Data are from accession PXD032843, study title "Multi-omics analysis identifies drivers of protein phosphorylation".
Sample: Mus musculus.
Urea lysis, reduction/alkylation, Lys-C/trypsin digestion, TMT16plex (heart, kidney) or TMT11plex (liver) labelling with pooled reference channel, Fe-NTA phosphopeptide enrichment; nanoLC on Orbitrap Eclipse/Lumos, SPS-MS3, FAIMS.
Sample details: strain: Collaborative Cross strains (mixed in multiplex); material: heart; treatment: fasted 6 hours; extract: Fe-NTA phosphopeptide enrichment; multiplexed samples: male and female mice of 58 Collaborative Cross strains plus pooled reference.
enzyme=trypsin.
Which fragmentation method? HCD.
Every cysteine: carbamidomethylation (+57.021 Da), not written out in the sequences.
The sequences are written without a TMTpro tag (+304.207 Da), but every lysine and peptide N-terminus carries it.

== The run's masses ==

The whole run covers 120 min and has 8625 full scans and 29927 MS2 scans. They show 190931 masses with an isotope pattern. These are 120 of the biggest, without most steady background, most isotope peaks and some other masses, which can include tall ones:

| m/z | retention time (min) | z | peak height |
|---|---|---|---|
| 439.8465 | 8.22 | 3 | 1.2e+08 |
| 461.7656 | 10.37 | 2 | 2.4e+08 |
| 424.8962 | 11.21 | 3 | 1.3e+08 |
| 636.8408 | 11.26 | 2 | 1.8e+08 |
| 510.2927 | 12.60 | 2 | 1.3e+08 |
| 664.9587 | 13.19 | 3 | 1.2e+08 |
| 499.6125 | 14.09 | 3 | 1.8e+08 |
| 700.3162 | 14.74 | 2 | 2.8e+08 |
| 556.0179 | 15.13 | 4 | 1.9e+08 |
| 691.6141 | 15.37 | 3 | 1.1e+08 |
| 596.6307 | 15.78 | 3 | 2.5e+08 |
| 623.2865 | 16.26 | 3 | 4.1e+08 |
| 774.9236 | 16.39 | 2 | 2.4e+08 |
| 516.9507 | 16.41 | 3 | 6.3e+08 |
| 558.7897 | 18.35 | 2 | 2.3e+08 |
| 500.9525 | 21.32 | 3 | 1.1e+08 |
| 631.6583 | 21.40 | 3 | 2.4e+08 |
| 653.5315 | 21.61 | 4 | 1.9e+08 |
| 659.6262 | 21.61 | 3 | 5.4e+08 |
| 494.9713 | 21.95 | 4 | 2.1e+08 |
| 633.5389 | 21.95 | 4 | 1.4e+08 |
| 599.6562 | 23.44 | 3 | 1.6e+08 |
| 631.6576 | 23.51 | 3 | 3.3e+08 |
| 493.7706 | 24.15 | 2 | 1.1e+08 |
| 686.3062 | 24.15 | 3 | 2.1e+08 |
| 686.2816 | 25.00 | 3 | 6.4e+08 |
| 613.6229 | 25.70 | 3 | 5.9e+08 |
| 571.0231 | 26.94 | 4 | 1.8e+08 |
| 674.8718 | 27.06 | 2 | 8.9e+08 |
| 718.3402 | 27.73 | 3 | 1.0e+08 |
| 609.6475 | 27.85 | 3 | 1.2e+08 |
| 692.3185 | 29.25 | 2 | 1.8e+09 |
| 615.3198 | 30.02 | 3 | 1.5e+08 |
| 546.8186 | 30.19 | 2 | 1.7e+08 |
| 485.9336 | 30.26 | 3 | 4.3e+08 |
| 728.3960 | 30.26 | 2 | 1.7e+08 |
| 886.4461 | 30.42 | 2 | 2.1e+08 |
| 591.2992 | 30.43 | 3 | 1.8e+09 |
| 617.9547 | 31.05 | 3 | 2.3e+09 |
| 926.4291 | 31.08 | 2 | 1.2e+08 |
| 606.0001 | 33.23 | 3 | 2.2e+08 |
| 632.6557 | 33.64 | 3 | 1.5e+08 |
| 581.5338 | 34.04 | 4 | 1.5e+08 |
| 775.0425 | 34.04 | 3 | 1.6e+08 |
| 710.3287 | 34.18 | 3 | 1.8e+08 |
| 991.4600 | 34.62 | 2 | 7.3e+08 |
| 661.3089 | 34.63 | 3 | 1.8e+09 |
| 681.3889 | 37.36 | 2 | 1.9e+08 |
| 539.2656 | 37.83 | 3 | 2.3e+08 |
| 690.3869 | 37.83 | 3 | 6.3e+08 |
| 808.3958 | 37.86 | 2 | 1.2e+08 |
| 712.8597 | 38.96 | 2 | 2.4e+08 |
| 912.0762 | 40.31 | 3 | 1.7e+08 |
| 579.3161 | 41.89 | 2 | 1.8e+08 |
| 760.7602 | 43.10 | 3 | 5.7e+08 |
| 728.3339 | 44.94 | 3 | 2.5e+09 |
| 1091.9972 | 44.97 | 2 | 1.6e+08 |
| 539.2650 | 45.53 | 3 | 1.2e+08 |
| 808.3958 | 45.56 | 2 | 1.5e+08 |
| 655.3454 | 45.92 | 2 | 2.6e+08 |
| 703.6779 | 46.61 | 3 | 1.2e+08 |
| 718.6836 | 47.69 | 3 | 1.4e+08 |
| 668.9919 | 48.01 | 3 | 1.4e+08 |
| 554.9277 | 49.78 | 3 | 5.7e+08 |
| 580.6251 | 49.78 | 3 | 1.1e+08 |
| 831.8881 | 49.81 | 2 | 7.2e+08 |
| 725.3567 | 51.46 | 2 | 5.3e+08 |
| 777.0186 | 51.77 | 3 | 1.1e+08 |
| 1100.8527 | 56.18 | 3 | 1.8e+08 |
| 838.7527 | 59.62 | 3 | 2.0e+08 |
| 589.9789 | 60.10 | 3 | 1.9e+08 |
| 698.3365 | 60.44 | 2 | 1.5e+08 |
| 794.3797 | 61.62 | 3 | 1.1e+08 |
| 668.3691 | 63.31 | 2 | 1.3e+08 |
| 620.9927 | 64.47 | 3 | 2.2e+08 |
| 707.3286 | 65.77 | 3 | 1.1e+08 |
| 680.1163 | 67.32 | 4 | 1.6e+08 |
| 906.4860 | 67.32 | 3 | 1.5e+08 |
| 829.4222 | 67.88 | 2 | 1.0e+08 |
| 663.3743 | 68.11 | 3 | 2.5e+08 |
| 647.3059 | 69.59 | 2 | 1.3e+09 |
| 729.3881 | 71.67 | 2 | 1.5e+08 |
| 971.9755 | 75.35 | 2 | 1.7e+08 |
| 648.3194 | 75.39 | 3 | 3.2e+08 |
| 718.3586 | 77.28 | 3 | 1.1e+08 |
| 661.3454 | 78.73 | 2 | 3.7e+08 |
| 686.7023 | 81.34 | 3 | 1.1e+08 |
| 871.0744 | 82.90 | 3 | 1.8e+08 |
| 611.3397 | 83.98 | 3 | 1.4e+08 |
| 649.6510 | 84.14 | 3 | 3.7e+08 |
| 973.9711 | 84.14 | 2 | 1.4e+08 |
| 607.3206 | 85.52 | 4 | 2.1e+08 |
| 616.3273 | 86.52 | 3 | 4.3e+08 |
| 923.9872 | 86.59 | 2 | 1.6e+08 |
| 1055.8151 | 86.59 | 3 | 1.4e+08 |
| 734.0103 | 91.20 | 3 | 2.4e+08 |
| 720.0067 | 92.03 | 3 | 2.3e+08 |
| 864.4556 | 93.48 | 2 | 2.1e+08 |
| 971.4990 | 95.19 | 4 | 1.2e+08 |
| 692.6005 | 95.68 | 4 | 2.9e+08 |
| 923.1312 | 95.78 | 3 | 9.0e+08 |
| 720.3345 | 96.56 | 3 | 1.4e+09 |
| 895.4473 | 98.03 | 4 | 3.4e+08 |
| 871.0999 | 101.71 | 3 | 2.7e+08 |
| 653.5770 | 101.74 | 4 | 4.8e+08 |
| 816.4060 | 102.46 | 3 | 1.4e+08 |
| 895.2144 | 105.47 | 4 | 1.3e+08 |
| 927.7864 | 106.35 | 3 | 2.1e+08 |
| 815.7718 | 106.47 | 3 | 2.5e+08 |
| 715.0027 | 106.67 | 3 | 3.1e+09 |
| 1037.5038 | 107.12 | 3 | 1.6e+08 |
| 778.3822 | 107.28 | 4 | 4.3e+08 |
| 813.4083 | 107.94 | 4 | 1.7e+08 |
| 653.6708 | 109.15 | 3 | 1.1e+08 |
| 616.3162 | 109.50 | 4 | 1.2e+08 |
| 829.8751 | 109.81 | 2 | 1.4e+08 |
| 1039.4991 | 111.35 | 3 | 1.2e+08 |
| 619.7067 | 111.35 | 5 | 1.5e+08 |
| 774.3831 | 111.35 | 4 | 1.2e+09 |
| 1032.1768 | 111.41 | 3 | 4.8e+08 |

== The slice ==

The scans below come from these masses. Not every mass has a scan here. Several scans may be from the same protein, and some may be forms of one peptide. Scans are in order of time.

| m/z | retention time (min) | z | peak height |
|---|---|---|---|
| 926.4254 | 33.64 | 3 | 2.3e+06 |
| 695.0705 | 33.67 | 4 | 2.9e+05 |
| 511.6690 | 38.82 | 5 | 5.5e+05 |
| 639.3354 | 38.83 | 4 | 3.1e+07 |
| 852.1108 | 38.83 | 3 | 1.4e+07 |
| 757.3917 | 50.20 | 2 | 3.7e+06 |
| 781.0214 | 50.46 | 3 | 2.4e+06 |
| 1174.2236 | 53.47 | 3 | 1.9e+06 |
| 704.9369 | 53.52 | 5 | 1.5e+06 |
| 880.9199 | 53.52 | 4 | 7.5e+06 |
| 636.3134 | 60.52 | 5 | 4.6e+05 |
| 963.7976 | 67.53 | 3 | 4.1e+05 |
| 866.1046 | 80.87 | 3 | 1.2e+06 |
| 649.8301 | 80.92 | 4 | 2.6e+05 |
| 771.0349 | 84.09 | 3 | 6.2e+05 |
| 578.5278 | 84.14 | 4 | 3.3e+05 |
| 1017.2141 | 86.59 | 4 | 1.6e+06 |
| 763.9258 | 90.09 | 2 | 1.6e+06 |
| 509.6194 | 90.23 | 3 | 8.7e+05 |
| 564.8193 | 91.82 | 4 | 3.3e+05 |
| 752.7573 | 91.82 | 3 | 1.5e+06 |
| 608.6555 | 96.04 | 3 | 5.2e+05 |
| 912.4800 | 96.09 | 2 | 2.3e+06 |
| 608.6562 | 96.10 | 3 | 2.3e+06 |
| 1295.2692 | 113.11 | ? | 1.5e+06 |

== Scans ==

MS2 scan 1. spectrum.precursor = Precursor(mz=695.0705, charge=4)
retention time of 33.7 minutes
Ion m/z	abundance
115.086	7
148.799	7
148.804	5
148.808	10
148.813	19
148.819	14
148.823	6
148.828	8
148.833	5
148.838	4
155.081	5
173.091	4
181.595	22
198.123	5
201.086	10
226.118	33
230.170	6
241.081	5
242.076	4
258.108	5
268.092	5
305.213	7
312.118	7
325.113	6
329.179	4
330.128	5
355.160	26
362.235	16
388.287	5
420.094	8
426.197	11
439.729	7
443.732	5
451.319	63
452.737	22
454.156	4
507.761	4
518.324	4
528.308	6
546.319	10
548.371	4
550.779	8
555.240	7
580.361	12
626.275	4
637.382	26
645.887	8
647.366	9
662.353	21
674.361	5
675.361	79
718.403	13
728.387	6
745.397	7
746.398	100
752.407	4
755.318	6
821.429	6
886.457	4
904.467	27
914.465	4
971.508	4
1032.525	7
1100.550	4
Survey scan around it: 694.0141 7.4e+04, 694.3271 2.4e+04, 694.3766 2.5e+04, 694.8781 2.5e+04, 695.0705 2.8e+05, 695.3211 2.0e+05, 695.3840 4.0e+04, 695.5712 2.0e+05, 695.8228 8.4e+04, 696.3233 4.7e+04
First choice: GPSEAPQEAEAEEGATS(ph)DGEK (85%); alternatively GPSEAPQEAEAEEGAT(ph)SDGEK (10%)
The peaks do not settle the modification site.
Annotation (best match):
m/z 155.08: int. AT-H2O
m/z 173.09: int. AT
m/z 198.12: int. PQ-CO
m/z 201.09: int. EA
m/z 226.12: int. PQ
m/z 258.11: int. QE
m/z 305.21: whole tag
m/z 312.12: int. EAE-H2O
m/z 330.13: int. EAE
m/z 355.16: int. PQE
m/z 362.24: b1
m/z 426.20: int. EAPQ
m/z 451.32: y1
m/z 518.32: a3
m/z 528.31: b3-H2O
m/z 546.32: b3
m/z 555.24: int. PQEAE
m/z 580.36: y2
m/z 626.28: int. PQEAEA
m/z 637.38: y3
m/z 647.37: a4
m/z 675.36: b4
m/z 718.40: a5
m/z 728.39: b5-H2O
m/z 746.40: b5
m/z 752.41: y4
m/z 821.43: y5-H3PO4
m/z 971.51: b7
m/z 1100.55: b8

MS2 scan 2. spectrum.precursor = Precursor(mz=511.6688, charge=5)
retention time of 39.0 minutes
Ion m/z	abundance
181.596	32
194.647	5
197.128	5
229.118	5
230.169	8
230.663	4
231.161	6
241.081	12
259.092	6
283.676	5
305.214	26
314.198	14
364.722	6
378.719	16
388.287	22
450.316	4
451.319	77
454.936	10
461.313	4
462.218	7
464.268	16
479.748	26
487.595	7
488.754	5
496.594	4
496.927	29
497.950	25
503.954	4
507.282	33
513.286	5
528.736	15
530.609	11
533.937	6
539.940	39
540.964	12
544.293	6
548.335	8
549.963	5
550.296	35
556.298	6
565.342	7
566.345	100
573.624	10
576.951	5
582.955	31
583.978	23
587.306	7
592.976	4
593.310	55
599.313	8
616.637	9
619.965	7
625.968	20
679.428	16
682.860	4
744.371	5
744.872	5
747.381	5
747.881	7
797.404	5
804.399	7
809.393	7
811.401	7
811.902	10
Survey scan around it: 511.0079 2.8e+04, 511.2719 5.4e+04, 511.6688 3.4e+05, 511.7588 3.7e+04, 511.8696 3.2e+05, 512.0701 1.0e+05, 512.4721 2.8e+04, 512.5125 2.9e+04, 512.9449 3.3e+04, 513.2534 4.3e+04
First choice: RPS(ph)ESDKEEELDK (98%)
Annotation:
m/z 229.12: int. LD
m/z 231.16: b1^2
m/z 241.08: int. EE-H2O
m/z 259.09: int. EE
m/z 283.68: y2^2
m/z 305.21: whole tag
m/z 314.20: b3-H3PO4^2
m/z 378.72: b4-H3PO4^2
m/z 451.32: y1
m/z 461.31: b1
m/z 462.22: b5-H2O^2
m/z 479.75: b6-H3PO4^2
m/z 496.93: b7^3
m/z 528.74: b6^2
m/z 539.94: b8^3
m/z 548.34: y2-H2O
m/z 566.35: y2
m/z 582.96: b9^3
m/z 625.97: b10^3
m/z 679.43: y3

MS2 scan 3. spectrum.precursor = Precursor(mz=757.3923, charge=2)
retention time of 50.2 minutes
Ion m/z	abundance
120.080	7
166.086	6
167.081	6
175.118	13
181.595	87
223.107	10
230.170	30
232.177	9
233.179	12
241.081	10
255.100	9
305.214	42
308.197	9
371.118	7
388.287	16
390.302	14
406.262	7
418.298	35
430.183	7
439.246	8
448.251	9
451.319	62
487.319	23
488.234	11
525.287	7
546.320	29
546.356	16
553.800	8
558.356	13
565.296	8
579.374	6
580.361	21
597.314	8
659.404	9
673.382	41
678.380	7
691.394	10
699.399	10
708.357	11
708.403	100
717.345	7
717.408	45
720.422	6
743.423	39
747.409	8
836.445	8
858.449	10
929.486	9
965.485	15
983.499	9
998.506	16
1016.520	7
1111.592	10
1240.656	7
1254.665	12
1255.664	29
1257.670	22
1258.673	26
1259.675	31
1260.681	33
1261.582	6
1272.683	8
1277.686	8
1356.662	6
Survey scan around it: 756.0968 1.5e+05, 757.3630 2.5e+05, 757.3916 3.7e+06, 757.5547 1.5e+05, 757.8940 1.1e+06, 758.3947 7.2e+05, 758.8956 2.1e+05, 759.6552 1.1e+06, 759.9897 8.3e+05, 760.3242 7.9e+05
First choice: LS(ph)ADYEK (99%)
Annotation:
m/z 305.21: whole tag
m/z 390.30: a1
m/z 418.30: b1
m/z 451.32: y1
m/z 487.32: b2-H3PO4
m/z 558.36: b3-H3PO4
m/z 580.36: y2
m/z 673.38: b4-H3PO4
m/z 708.40: parent-H3PO4^2
m/z 743.42: y3
m/z 836.45: b5-H3PO4
m/z 858.45: y4
m/z 929.49: y5
m/z 965.49: b6-H3PO4
m/z 998.51: y6-H3PO4

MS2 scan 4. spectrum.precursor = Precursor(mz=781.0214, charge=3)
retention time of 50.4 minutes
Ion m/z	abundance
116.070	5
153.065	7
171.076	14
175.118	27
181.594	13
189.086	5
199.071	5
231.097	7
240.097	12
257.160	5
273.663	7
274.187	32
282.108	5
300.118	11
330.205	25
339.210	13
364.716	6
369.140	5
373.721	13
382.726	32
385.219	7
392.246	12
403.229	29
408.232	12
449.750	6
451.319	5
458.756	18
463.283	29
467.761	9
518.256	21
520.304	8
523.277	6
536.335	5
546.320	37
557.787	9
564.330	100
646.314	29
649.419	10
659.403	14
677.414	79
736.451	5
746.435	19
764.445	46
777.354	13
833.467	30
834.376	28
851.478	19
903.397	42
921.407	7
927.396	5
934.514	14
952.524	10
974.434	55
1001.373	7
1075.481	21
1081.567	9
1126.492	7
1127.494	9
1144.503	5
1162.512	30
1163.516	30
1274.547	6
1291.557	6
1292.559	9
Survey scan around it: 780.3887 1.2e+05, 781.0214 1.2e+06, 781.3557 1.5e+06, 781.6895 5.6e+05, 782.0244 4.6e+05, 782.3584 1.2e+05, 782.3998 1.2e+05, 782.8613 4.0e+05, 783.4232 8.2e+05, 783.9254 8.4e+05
First choice: SATLSSTESTAS(ph)GMQDEVR (98%)
Annotation:
m/z 171.08: int. ST-H2O
m/z 175.12: y1
m/z 189.09: int. ST
m/z 231.10: int. TE
m/z 257.16: y2-NH3
m/z 274.19: y2
m/z 385.22: y3-H2O
m/z 392.25: b1
m/z 403.23: y3
m/z 463.28: b2
m/z 518.26: y4
m/z 536.34: a3
m/z 546.32: b3-H2O
m/z 564.33: b3
m/z 646.31: y5
m/z 649.42: a4
m/z 659.40: b4-H2O
m/z 677.41: b4
m/z 736.45: a5
m/z 746.44: b5-H2O
m/z 764.45: b5
m/z 777.35: y6
m/z 833.47: b6-H2O
m/z 834.38: y7
m/z 851.48: b6
m/z 903.40: y8-H3PO4
m/z 934.51: b7-H2O
m/z 952.52: b7
m/z 974.43: y9-H3PO4
m/z 1001.37: y8
m/z 1075.48: y10-H3PO4
m/z 1081.57: b8
m/z 1162.51: y11-H3PO4
m/z 1163.52: y11-H3PO4+i
m/z 1291.56: y12-H3PO4
m/z 1292.56: y12-H3PO4+i

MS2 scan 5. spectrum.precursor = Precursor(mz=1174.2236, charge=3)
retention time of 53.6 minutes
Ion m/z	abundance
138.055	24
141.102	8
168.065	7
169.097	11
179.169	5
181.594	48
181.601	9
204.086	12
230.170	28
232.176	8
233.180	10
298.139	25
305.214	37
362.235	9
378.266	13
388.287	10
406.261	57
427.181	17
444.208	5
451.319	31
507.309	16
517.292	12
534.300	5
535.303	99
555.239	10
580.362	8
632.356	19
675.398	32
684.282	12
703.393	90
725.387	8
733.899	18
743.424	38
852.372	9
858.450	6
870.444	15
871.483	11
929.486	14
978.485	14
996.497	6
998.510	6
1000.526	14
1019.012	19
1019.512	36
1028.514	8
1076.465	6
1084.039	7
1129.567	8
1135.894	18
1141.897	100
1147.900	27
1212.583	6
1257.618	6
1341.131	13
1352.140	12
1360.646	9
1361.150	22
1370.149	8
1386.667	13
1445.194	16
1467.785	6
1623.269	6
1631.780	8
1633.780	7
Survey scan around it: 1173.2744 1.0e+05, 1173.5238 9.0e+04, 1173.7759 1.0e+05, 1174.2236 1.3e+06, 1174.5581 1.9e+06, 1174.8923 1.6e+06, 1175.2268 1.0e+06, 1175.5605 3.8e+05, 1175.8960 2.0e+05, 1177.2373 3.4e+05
Relative to scan 3, this peptide measures about 2006.88 Da heavier. The peaks in common include scan 3's y1, y2, y3, y4 and y5.
First choice: TEPAPAEEQEPAEGTDQARLS(ph)ADYEK (95%); alternatively TEPAPAEEQEPAEGT(ph)DQARLSADYEK (5%)
The peaks do not settle the modification site.
Annotation (best match):
m/z 141.10: int. PA-CO
m/z 169.10: int. PA
m/z 298.14: int. EPA
m/z 305.21: whole tag
m/z 378.27: a1
m/z 406.26: b1
m/z 427.18: int. PAEE
m/z 451.32: y1
m/z 507.31: a2
m/z 517.29: b2-H2O
m/z 535.30: b2
m/z 555.24: int. PAEEQ
m/z 580.36: y2
m/z 632.36: b3
m/z 675.40: a4
m/z 684.28: int. PAEEQE
m/z 703.39: b4
m/z 733.90: y10-H3PO4^2
m/z 743.42: y3
m/z 858.45: y4
m/z 870.44: y13-H3PO4^2
m/z 871.48: b6
m/z 929.49: y5
m/z 998.51: y6-H3PO4
m/z 1000.53: b7
m/z 1019.01: y16-H3PO4^2
m/z 1019.51: y16-H3PO4^2+i
m/z 1129.57: b8
m/z 1257.62: b9
m/z 1360.65: y22-H3PO4^2
m/z 1361.15: y22-H3PO4^2+i
m/z 1386.67: b10

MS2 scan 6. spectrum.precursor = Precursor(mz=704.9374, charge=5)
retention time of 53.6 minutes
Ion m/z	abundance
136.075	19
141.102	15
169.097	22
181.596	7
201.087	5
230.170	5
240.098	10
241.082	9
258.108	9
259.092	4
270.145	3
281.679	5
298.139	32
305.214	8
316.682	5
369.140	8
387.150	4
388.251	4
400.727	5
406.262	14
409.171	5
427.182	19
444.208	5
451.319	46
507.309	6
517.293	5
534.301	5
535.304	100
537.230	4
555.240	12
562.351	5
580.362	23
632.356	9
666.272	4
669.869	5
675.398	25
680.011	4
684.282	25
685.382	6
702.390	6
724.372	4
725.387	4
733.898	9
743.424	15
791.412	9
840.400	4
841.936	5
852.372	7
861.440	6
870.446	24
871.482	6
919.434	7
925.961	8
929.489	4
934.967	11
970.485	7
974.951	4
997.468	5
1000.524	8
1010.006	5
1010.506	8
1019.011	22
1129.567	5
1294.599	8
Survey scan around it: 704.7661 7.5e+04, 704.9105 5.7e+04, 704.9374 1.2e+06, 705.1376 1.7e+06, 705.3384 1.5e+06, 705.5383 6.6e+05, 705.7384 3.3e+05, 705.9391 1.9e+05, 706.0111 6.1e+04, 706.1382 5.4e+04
Same neutral mass as scan 5, at another charge and at about the same time. Shared peaks include scan 5's b3, b6, b7, b8, y1, y2, y3 and y5.
First choice: TEPAPAEEQEPAEGTDQARLS(ph)ADYEK (99%)
Annotation:
m/z 136.08: Y immonium
m/z 141.10: int. PA-CO
m/z 169.10: int. PA
m/z 201.09: int. AE
m/z 240.10: int. EQ-H2O
m/z 241.08: int. EE-H2O
m/z 258.11: int. EQ
m/z 259.09: int. EE
m/z 281.68: y2-H2O^2
m/z 298.14: int. EPA
m/z 305.21: whole tag
m/z 369.14: int. EEQ-H2O
m/z 387.15: int. EEQ
m/z 406.26: b1
m/z 427.18: int. PAEE
m/z 451.32: y1
m/z 507.31: a2
m/z 517.29: b2-H2O
m/z 535.30: b2
m/z 555.24: int. PAEEQ
m/z 562.35: y2-H2O
m/z 580.36: y2
m/z 632.36: b3
m/z 669.87: y9-H3PO4^2
m/z 684.28: int. PAEEQE
m/z 685.38: b4-H2O
m/z 733.90: y10-H3PO4^2
m/z 743.42: y3
m/z 791.41: y11-H3PO4^2
m/z 840.40: y11^2
m/z 841.94: y12-H3PO4^2
m/z 870.45: y13-H3PO4^2
m/z 871.48: b6
m/z 919.43: y13^2
m/z 929.49: y5
m/z 934.97: y14-H3PO4^2
m/z 970.49: y15-H3PO4^2
m/z 974.95: y14-H2O^2
m/z 1000.52: b7
m/z 1019.01: y16-H3PO4^2
m/z 1129.57: b8

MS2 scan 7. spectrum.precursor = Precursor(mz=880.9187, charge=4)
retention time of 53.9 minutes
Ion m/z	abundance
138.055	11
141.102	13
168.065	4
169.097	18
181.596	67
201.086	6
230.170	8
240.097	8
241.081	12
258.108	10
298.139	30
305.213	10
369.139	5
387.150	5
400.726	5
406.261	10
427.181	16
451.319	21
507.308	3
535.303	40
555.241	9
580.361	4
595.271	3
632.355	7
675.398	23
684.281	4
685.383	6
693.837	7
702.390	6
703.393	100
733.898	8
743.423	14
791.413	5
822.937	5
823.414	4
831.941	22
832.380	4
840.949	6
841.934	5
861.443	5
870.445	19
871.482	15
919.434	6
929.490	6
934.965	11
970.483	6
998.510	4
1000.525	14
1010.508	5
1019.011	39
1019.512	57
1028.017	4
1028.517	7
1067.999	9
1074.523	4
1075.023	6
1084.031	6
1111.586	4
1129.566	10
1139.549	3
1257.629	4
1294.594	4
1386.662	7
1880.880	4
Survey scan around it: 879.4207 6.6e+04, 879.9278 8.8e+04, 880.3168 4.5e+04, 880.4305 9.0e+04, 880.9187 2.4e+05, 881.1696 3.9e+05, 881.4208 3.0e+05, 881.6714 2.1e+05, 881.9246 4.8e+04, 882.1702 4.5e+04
Same neutral mass as scan 5, in a different charge state and at about the same time. Recurring here: that scan's b7, b8, b9, b10, y1, y2, y3 and y5.
First choice: TEPAPAEEQEPAEGTDQARLS(ph)ADYEK (99%)
Annotation:
m/z 141.10: int. PA-CO
m/z 169.10: int. PA
m/z 201.09: int. AE
m/z 240.10: int. EQ-H2O
m/z 258.11: int. EQ
m/z 298.14: int. EPA
m/z 305.21: whole tag
m/z 369.14: int. EEQ-H2O
m/z 387.15: int. EEQ
m/z 406.26: b1
m/z 427.18: int. PAEE
m/z 451.32: y1
m/z 507.31: a2
m/z 535.30: b2
m/z 555.24: int. PAEEQ
m/z 580.36: y2
m/z 595.27: int. PAPAEE
m/z 632.36: b3
m/z 675.40: a4
m/z 684.28: int. PAEEQE
m/z 685.38: b4-H2O
m/z 703.39: b4
m/z 733.90: y10-H3PO4^2
m/z 743.42: y3
m/z 791.41: y11-H3PO4^2
m/z 841.93: y12-H3PO4^2
m/z 870.45: y13-H3PO4^2
m/z 871.48: b6
m/z 919.43: y13^2
m/z 929.49: y5
m/z 934.97: y14-H3PO4^2
m/z 970.48: y15-H3PO4^2
m/z 998.51: y6-H3PO4
m/z 1000.53: b7
m/z 1019.01: y16-H3PO4^2
m/z 1019.51: y16-H3PO4^2+i
m/z 1068.00: y16^2
m/z 1111.59: y7-H3PO4
m/z 1129.57: b8
m/z 1257.63: b9
m/z 1386.66: b10

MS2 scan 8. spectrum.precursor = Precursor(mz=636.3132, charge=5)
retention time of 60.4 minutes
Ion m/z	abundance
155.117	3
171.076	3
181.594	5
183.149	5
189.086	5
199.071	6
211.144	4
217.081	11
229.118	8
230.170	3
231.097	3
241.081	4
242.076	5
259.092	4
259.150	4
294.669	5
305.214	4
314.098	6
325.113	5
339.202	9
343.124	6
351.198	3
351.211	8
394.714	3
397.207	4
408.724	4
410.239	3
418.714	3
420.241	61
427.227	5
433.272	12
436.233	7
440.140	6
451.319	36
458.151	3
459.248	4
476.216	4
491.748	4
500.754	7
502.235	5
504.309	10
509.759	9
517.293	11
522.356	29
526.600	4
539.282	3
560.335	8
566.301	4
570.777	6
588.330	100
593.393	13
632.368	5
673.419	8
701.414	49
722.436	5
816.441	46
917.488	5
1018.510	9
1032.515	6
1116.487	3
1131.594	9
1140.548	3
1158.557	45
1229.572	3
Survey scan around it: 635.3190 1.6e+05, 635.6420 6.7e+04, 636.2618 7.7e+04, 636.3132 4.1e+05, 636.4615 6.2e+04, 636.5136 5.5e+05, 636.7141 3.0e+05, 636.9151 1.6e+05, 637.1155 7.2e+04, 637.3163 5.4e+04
First choice: QAQS(ph)STEIPLQAESGQGTEEEAAK (80%); alternatively QAQSS(ph)TEIPLQAESGQGTEEEAAK (10%)
The peaks do not settle the modification site.
Annotation (best match):
m/z 305.21: whole tag
m/z 433.27: b1
m/z 451.32: y1
m/z 504.31: b2
m/z 522.36: y2
m/z 593.39: y3
m/z 632.37: b3
m/z 722.44: y4
m/z 1018.51: b7-H3PO4
m/z 1116.49: b7
m/z 1131.59: b8-H3PO4
m/z 1229.57: b8

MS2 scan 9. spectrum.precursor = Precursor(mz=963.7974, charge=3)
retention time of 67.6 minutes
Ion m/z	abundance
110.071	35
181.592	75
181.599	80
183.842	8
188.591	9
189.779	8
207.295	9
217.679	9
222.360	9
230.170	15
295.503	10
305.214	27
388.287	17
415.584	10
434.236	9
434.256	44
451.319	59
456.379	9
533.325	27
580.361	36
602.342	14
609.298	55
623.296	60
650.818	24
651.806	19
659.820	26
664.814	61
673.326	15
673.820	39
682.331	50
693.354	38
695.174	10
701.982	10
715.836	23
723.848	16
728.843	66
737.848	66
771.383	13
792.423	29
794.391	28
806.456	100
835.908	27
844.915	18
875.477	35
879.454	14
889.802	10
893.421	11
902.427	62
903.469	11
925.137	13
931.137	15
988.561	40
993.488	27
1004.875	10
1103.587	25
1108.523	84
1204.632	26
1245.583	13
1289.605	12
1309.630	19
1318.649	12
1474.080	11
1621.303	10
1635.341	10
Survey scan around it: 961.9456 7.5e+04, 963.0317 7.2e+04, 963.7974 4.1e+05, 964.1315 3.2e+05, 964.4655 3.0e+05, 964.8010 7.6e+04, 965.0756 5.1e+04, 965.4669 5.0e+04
First choice: EVCVSGGDHTQLTDLS(ph)PEEK (99%)
Annotation:
m/z 110.07: H immonium
m/z 305.21: whole tag
m/z 434.26: b1
m/z 451.32: y1
m/z 533.33: b2
m/z 580.36: y2
m/z 623.30: b9^2
m/z 651.81: y8^2
m/z 664.81: b10-H2O^2
m/z 673.82: b10^2
m/z 693.35: b3
m/z 728.84: b11-H2O^2
m/z 737.85: b11^2
m/z 792.42: b4
m/z 794.39: b12^2
m/z 806.46: y4
m/z 835.91: b13-H2O^2
m/z 844.92: b13^2
m/z 875.48: y5-H3PO4
m/z 879.45: b5
m/z 893.42: b14-H2O^2
m/z 902.43: b14^2
m/z 931.14: parent-H3PO4^3
m/z 988.56: y6-H3PO4
m/z 993.49: b7
m/z 1103.59: y7-H3PO4
m/z 1108.52: b8
m/z 1204.63: y8-H3PO4
m/z 1245.58: b9

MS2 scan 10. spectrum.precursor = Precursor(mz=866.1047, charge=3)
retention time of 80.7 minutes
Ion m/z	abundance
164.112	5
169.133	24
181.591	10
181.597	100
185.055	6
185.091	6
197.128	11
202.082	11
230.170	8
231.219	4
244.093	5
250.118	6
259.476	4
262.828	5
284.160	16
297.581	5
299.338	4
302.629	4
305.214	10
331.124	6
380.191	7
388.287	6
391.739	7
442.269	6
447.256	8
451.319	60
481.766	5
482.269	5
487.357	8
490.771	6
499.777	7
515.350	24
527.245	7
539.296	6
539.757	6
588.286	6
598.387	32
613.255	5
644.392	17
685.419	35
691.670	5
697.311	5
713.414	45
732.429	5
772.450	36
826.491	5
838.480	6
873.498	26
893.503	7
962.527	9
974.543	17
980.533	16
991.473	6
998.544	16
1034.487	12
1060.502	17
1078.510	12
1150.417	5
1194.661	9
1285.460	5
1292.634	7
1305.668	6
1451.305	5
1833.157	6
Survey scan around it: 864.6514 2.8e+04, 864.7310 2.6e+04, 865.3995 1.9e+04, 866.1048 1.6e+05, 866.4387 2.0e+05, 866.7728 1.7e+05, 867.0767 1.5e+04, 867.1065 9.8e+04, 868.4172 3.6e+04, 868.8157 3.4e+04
First choice: PLES(ph)PTSPVSNETTSSFK (98%)
Annotation:
m/z 169.13: int. PV-CO
m/z 185.09: int. SP
m/z 197.13: int. PV
m/z 202.08: int. SN
m/z 244.09: int. NE
m/z 284.16: int. SPV
m/z 305.21: whole tag
m/z 331.12: int. SNE
m/z 451.32: y1
m/z 487.36: a2
m/z 515.35: b2
m/z 527.25: int. PVSNE
m/z 598.39: y2
m/z 644.39: b3
m/z 685.42: y3
m/z 713.41: b4-H3PO4
m/z 772.45: y4
m/z 873.50: y5
m/z 974.54: y6
m/z 991.47: b6-H2O
m/z 998.54: b7-H3PO4
m/z 1078.51: b7-H2O
m/z 1194.66: b9-H3PO4
m/z 1292.63: b9

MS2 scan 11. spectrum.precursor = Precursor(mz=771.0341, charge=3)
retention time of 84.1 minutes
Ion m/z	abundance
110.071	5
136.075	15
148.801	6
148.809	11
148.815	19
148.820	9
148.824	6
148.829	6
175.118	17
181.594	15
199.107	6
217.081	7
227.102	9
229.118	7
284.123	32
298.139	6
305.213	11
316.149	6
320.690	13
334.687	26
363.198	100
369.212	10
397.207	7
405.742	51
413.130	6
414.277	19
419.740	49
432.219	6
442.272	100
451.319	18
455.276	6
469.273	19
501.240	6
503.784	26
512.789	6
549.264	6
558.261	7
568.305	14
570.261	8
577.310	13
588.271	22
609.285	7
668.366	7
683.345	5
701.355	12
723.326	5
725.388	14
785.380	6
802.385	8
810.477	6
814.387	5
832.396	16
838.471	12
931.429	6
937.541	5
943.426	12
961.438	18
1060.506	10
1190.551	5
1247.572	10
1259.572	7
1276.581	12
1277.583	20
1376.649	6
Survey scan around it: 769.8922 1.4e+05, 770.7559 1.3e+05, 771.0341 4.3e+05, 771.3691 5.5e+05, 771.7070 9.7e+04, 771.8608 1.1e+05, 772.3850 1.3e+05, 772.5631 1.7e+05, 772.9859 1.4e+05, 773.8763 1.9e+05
First choice: HPEGIVSEVEMLSS(ph)QER (90%); alternatively HPEGIVSEVEMLS(ph)SQER (5%)
The peaks do not settle the modification site.
Annotation (best match):
m/z 110.07: H immonium
m/z 175.12: y1
m/z 199.11: int. PE-CO
m/z 217.08: int. SE
m/z 227.10: int. PE
m/z 229.12: int. EV
m/z 284.12: int. PEG
m/z 298.14: int. VSE-H2O
m/z 305.21: whole tag
m/z 316.15: int. VSE
m/z 334.69: b3^2
m/z 363.20: b4^2
m/z 397.21: int. PEGI
m/z 414.28: a1
m/z 419.74: b5^2
m/z 432.22: y3
m/z 442.27: b1
m/z 469.27: b6^2
m/z 501.24: y4-H3PO4
m/z 503.78: b7-H2O^2
m/z 512.79: b7^2
m/z 568.31: b8-H2O^2
m/z 577.31: b8^2
m/z 588.27: y5-H3PO4
m/z 668.37: b3
m/z 701.36: y6-H3PO4
m/z 725.39: b4
m/z 810.48: a5
m/z 832.40: y7-H3PO4
m/z 838.47: b5
m/z 931.43: b14-H2O^2
m/z 937.54: b6
m/z 961.44: y8-H3PO4
m/z 1060.51: y9-H3PO4
m/z 1276.58: y11-H3PO4

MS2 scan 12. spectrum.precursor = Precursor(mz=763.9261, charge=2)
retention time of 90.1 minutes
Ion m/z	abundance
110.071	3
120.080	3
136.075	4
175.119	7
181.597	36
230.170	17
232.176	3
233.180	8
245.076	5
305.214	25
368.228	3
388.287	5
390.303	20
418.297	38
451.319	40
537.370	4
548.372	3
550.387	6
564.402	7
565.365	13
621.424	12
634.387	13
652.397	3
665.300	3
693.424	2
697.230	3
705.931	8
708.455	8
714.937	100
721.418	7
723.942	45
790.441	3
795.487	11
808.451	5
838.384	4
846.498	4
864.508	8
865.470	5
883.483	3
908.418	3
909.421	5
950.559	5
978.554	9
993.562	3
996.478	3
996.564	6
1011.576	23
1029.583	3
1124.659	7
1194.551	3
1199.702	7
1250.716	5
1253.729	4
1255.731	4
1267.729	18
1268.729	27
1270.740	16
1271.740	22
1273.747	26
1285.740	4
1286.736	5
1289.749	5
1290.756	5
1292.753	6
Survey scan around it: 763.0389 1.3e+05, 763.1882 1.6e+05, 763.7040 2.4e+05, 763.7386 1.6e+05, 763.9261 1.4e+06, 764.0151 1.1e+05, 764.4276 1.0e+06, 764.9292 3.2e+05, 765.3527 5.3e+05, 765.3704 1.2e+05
First choice: LFS(ph)SSGLK (85%); alternatively LFSS(ph)SGLK (10%)
The peaks do not settle the modification site.
Annotation (best match):
m/z 120.08: F immonium
m/z 305.21: whole tag
m/z 390.30: a1
m/z 418.30: b1
m/z 451.32: y1
m/z 537.37: a2
m/z 564.40: y2
m/z 565.37: b2
m/z 621.42: y3
m/z 634.39: b3-H3PO4
m/z 708.46: y4
m/z 714.94: parent-H3PO4^2
m/z 721.42: b4-H3PO4
m/z 795.49: y5
m/z 808.45: b5-H3PO4
m/z 864.51: y6-H3PO4
m/z 865.47: b6-H3PO4
m/z 978.55: b7-H3PO4
m/z 1011.58: y7-H3PO4

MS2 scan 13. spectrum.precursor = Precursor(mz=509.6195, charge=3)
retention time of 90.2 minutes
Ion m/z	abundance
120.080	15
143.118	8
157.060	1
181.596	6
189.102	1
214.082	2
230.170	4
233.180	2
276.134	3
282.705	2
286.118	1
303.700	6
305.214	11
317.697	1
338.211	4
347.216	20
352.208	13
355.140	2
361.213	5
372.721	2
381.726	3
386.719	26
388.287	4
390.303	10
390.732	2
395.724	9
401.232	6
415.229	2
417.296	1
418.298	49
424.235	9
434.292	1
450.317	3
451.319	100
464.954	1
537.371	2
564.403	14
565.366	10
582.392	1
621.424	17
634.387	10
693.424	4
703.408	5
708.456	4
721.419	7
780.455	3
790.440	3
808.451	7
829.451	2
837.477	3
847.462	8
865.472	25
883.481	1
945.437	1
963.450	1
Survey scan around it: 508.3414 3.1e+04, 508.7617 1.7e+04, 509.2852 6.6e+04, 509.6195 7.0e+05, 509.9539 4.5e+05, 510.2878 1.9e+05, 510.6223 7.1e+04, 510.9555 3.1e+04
The same neutral mass as scan 12, at another charge and at about the same time. Shared peaks include scan 12's b1, b2, y1, y2, y3 and y4.
First choice: LFS(ph)SSGLK (95%)
Annotation:
m/z 120.08: F immonium
m/z 282.71: y2^2
m/z 305.21: whole tag
m/z 390.30: a1
m/z 418.30: b1
m/z 434.29: y1-NH3
m/z 451.32: y1
m/z 537.37: a2
m/z 564.40: y2
m/z 565.37: b2
m/z 621.42: y3
m/z 634.39: b3-H3PO4
m/z 708.46: y4
m/z 721.42: b4-H3PO4
m/z 808.45: b5-H3PO4
m/z 865.47: b6-H3PO4
m/z 945.44: b6-H2O
m/z 963.45: b6

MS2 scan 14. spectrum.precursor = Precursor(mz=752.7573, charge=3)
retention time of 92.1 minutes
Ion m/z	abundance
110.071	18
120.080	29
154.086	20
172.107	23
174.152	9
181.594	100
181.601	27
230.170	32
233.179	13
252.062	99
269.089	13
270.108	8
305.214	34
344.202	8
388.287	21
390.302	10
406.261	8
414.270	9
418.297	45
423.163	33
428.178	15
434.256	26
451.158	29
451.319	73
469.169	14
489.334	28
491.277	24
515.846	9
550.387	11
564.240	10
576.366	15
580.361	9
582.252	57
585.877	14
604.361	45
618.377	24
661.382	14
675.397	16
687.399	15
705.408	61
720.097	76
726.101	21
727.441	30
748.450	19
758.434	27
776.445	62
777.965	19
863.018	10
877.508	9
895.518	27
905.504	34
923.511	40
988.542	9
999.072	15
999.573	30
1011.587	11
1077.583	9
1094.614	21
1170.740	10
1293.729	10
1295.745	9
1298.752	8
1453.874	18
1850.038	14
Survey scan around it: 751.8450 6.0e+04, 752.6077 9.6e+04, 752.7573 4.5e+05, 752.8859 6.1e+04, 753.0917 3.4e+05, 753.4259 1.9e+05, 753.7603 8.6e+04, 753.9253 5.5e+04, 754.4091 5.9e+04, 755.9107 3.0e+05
First choice: EGITPWAS(ph)FKK (99%)
Annotation:
m/z 120.08: F immonium
m/z 305.21: whole tag
m/z 406.26: a1
m/z 434.26: b1
m/z 451.32: y1
m/z 491.28: b2
m/z 515.85: y3^2
m/z 576.37: a3
m/z 585.88: y5-H3PO4^2
m/z 604.36: b3
m/z 687.40: b4-H2O
m/z 705.41: b4
m/z 720.10: parent-H3PO4^3
m/z 727.44: y7-H3PO4^2
m/z 777.97: y8-H3PO4^2
m/z 863.02: y10-H3PO4^2
m/z 988.54: b6
m/z 1170.74: y5-H3PO4
m/z 1453.87: y7-H3PO4

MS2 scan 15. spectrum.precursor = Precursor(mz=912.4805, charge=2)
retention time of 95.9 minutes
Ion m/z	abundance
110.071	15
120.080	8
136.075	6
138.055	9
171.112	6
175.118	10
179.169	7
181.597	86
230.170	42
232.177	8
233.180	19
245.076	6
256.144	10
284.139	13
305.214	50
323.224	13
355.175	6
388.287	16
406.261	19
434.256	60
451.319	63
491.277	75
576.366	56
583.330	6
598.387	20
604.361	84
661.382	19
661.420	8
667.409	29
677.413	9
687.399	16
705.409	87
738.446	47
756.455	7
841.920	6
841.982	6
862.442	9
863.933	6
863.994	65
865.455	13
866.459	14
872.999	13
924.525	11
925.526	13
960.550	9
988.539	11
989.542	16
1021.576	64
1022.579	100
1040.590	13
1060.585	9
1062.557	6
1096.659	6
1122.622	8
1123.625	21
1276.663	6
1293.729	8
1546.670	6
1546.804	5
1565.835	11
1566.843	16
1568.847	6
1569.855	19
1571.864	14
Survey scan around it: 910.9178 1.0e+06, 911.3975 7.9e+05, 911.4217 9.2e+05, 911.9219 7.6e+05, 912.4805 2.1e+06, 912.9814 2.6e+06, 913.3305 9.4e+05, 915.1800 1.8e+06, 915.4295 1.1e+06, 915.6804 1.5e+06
Relative to scan 14, the neutral mass is about 432.30 Da lighter. The peaks in common include that scan's b1, b2, b3, b4, b6 and y1.
First choice: EGITPWAS(ph)FK (99%)
Annotation:
m/z 120.08: F immonium
m/z 171.11: int. GI
m/z 256.14: int. PW-CO
m/z 284.14: int. PW
m/z 305.21: whole tag
m/z 355.18: int. PWA
m/z 406.26: a1
m/z 434.26: b1
m/z 451.32: y1
m/z 491.28: b2
m/z 576.37: a3
m/z 598.39: y2
m/z 604.36: b3
m/z 667.41: y3-H3PO4
m/z 677.41: a4
m/z 687.40: b4-H2O
m/z 705.41: b4
m/z 738.45: y4-H3PO4
m/z 924.53: y5-H3PO4
m/z 925.53: y5-H3PO4+i
m/z 960.55: a6
m/z 988.54: b6
m/z 1021.58: y6-H3PO4
m/z 1122.62: y7-H3PO4

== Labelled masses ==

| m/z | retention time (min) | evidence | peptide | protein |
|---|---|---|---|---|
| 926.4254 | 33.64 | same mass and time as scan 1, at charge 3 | GPSEAPQEAEAEEGATS(ph)DGEK (site uncertain) | Akap12 |
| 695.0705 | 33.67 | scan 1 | GPSEAPQEAEAEEGATS(ph)DGEK (site uncertain) | Akap12 |
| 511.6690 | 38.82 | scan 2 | RPS(ph)ESDKEEELDK | Akap12 |
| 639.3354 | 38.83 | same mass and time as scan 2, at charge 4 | RPS(ph)ESDKEEELDK | Akap12 |
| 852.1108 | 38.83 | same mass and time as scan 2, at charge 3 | RPS(ph)ESDKEEELDK | Akap12 |
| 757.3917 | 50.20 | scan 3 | LS(ph)ADYEK | Akap12 |
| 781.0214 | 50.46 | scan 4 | SATLSSTESTAS(ph)GMQDEVR | Akap12 |
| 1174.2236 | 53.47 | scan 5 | TEPAPAEEQEPAEGTDQARLS(ph)ADYEK (site uncertain) | Akap12 |
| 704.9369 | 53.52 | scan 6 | TEPAPAEEQEPAEGTDQARLS(ph)ADYEK | Akap12 |
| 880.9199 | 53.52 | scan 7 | TEPAPAEEQEPAEGTDQARLS(ph)ADYEK | Akap12 |
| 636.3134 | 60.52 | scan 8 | QAQS(ph)STEIPLQAESGQGTEEEAAK (site uncertain) | Akap12 |
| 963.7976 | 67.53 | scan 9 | EVCVSGGDHTQLTDLS(ph)PEEK | Akap12 |
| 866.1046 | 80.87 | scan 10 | PLES(ph)PTSPVSNETTSSFK | Akap12 |
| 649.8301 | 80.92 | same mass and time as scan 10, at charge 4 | PLES(ph)PTSPVSNETTSSFK | Akap12 |
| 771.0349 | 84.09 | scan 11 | HPEGIVSEVEMLSS(ph)QER (site uncertain) | Akap12 |
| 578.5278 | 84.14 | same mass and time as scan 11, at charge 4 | HPEGIVSEVEMLSS(ph)QER (site uncertain) | Akap12 |
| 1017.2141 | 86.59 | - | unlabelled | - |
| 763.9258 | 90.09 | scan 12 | LFS(ph)SSGLK (site uncertain) | Akap12 |
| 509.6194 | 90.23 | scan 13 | LFS(ph)SSGLK | Akap12 |
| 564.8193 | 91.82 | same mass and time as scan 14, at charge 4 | EGITPWAS(ph)FKK | Akap12 |
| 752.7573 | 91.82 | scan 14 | EGITPWAS(ph)FKK | Akap12 |
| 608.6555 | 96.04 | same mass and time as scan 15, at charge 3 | EGITPWAS(ph)FK | Akap12 |
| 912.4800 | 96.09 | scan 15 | EGITPWAS(ph)FK | Akap12 |
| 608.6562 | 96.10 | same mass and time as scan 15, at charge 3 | EGITPWAS(ph)FK | Akap12 |
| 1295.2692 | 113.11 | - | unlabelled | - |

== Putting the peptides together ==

- Scans 1, 2, 3, 4, 5, 6, 7, 8, 9, 10, 11, 12, 13, 14 and 15: 12 peptides of A-kinase anchor protein 12 (Akap12, Q9WTQ5). These scans cover residues 231-254, 267-284, 330-355, 452-471, 476-492, 503-510, 568-588, 591-601, 611-623 and 626-644 of its 1684 residues.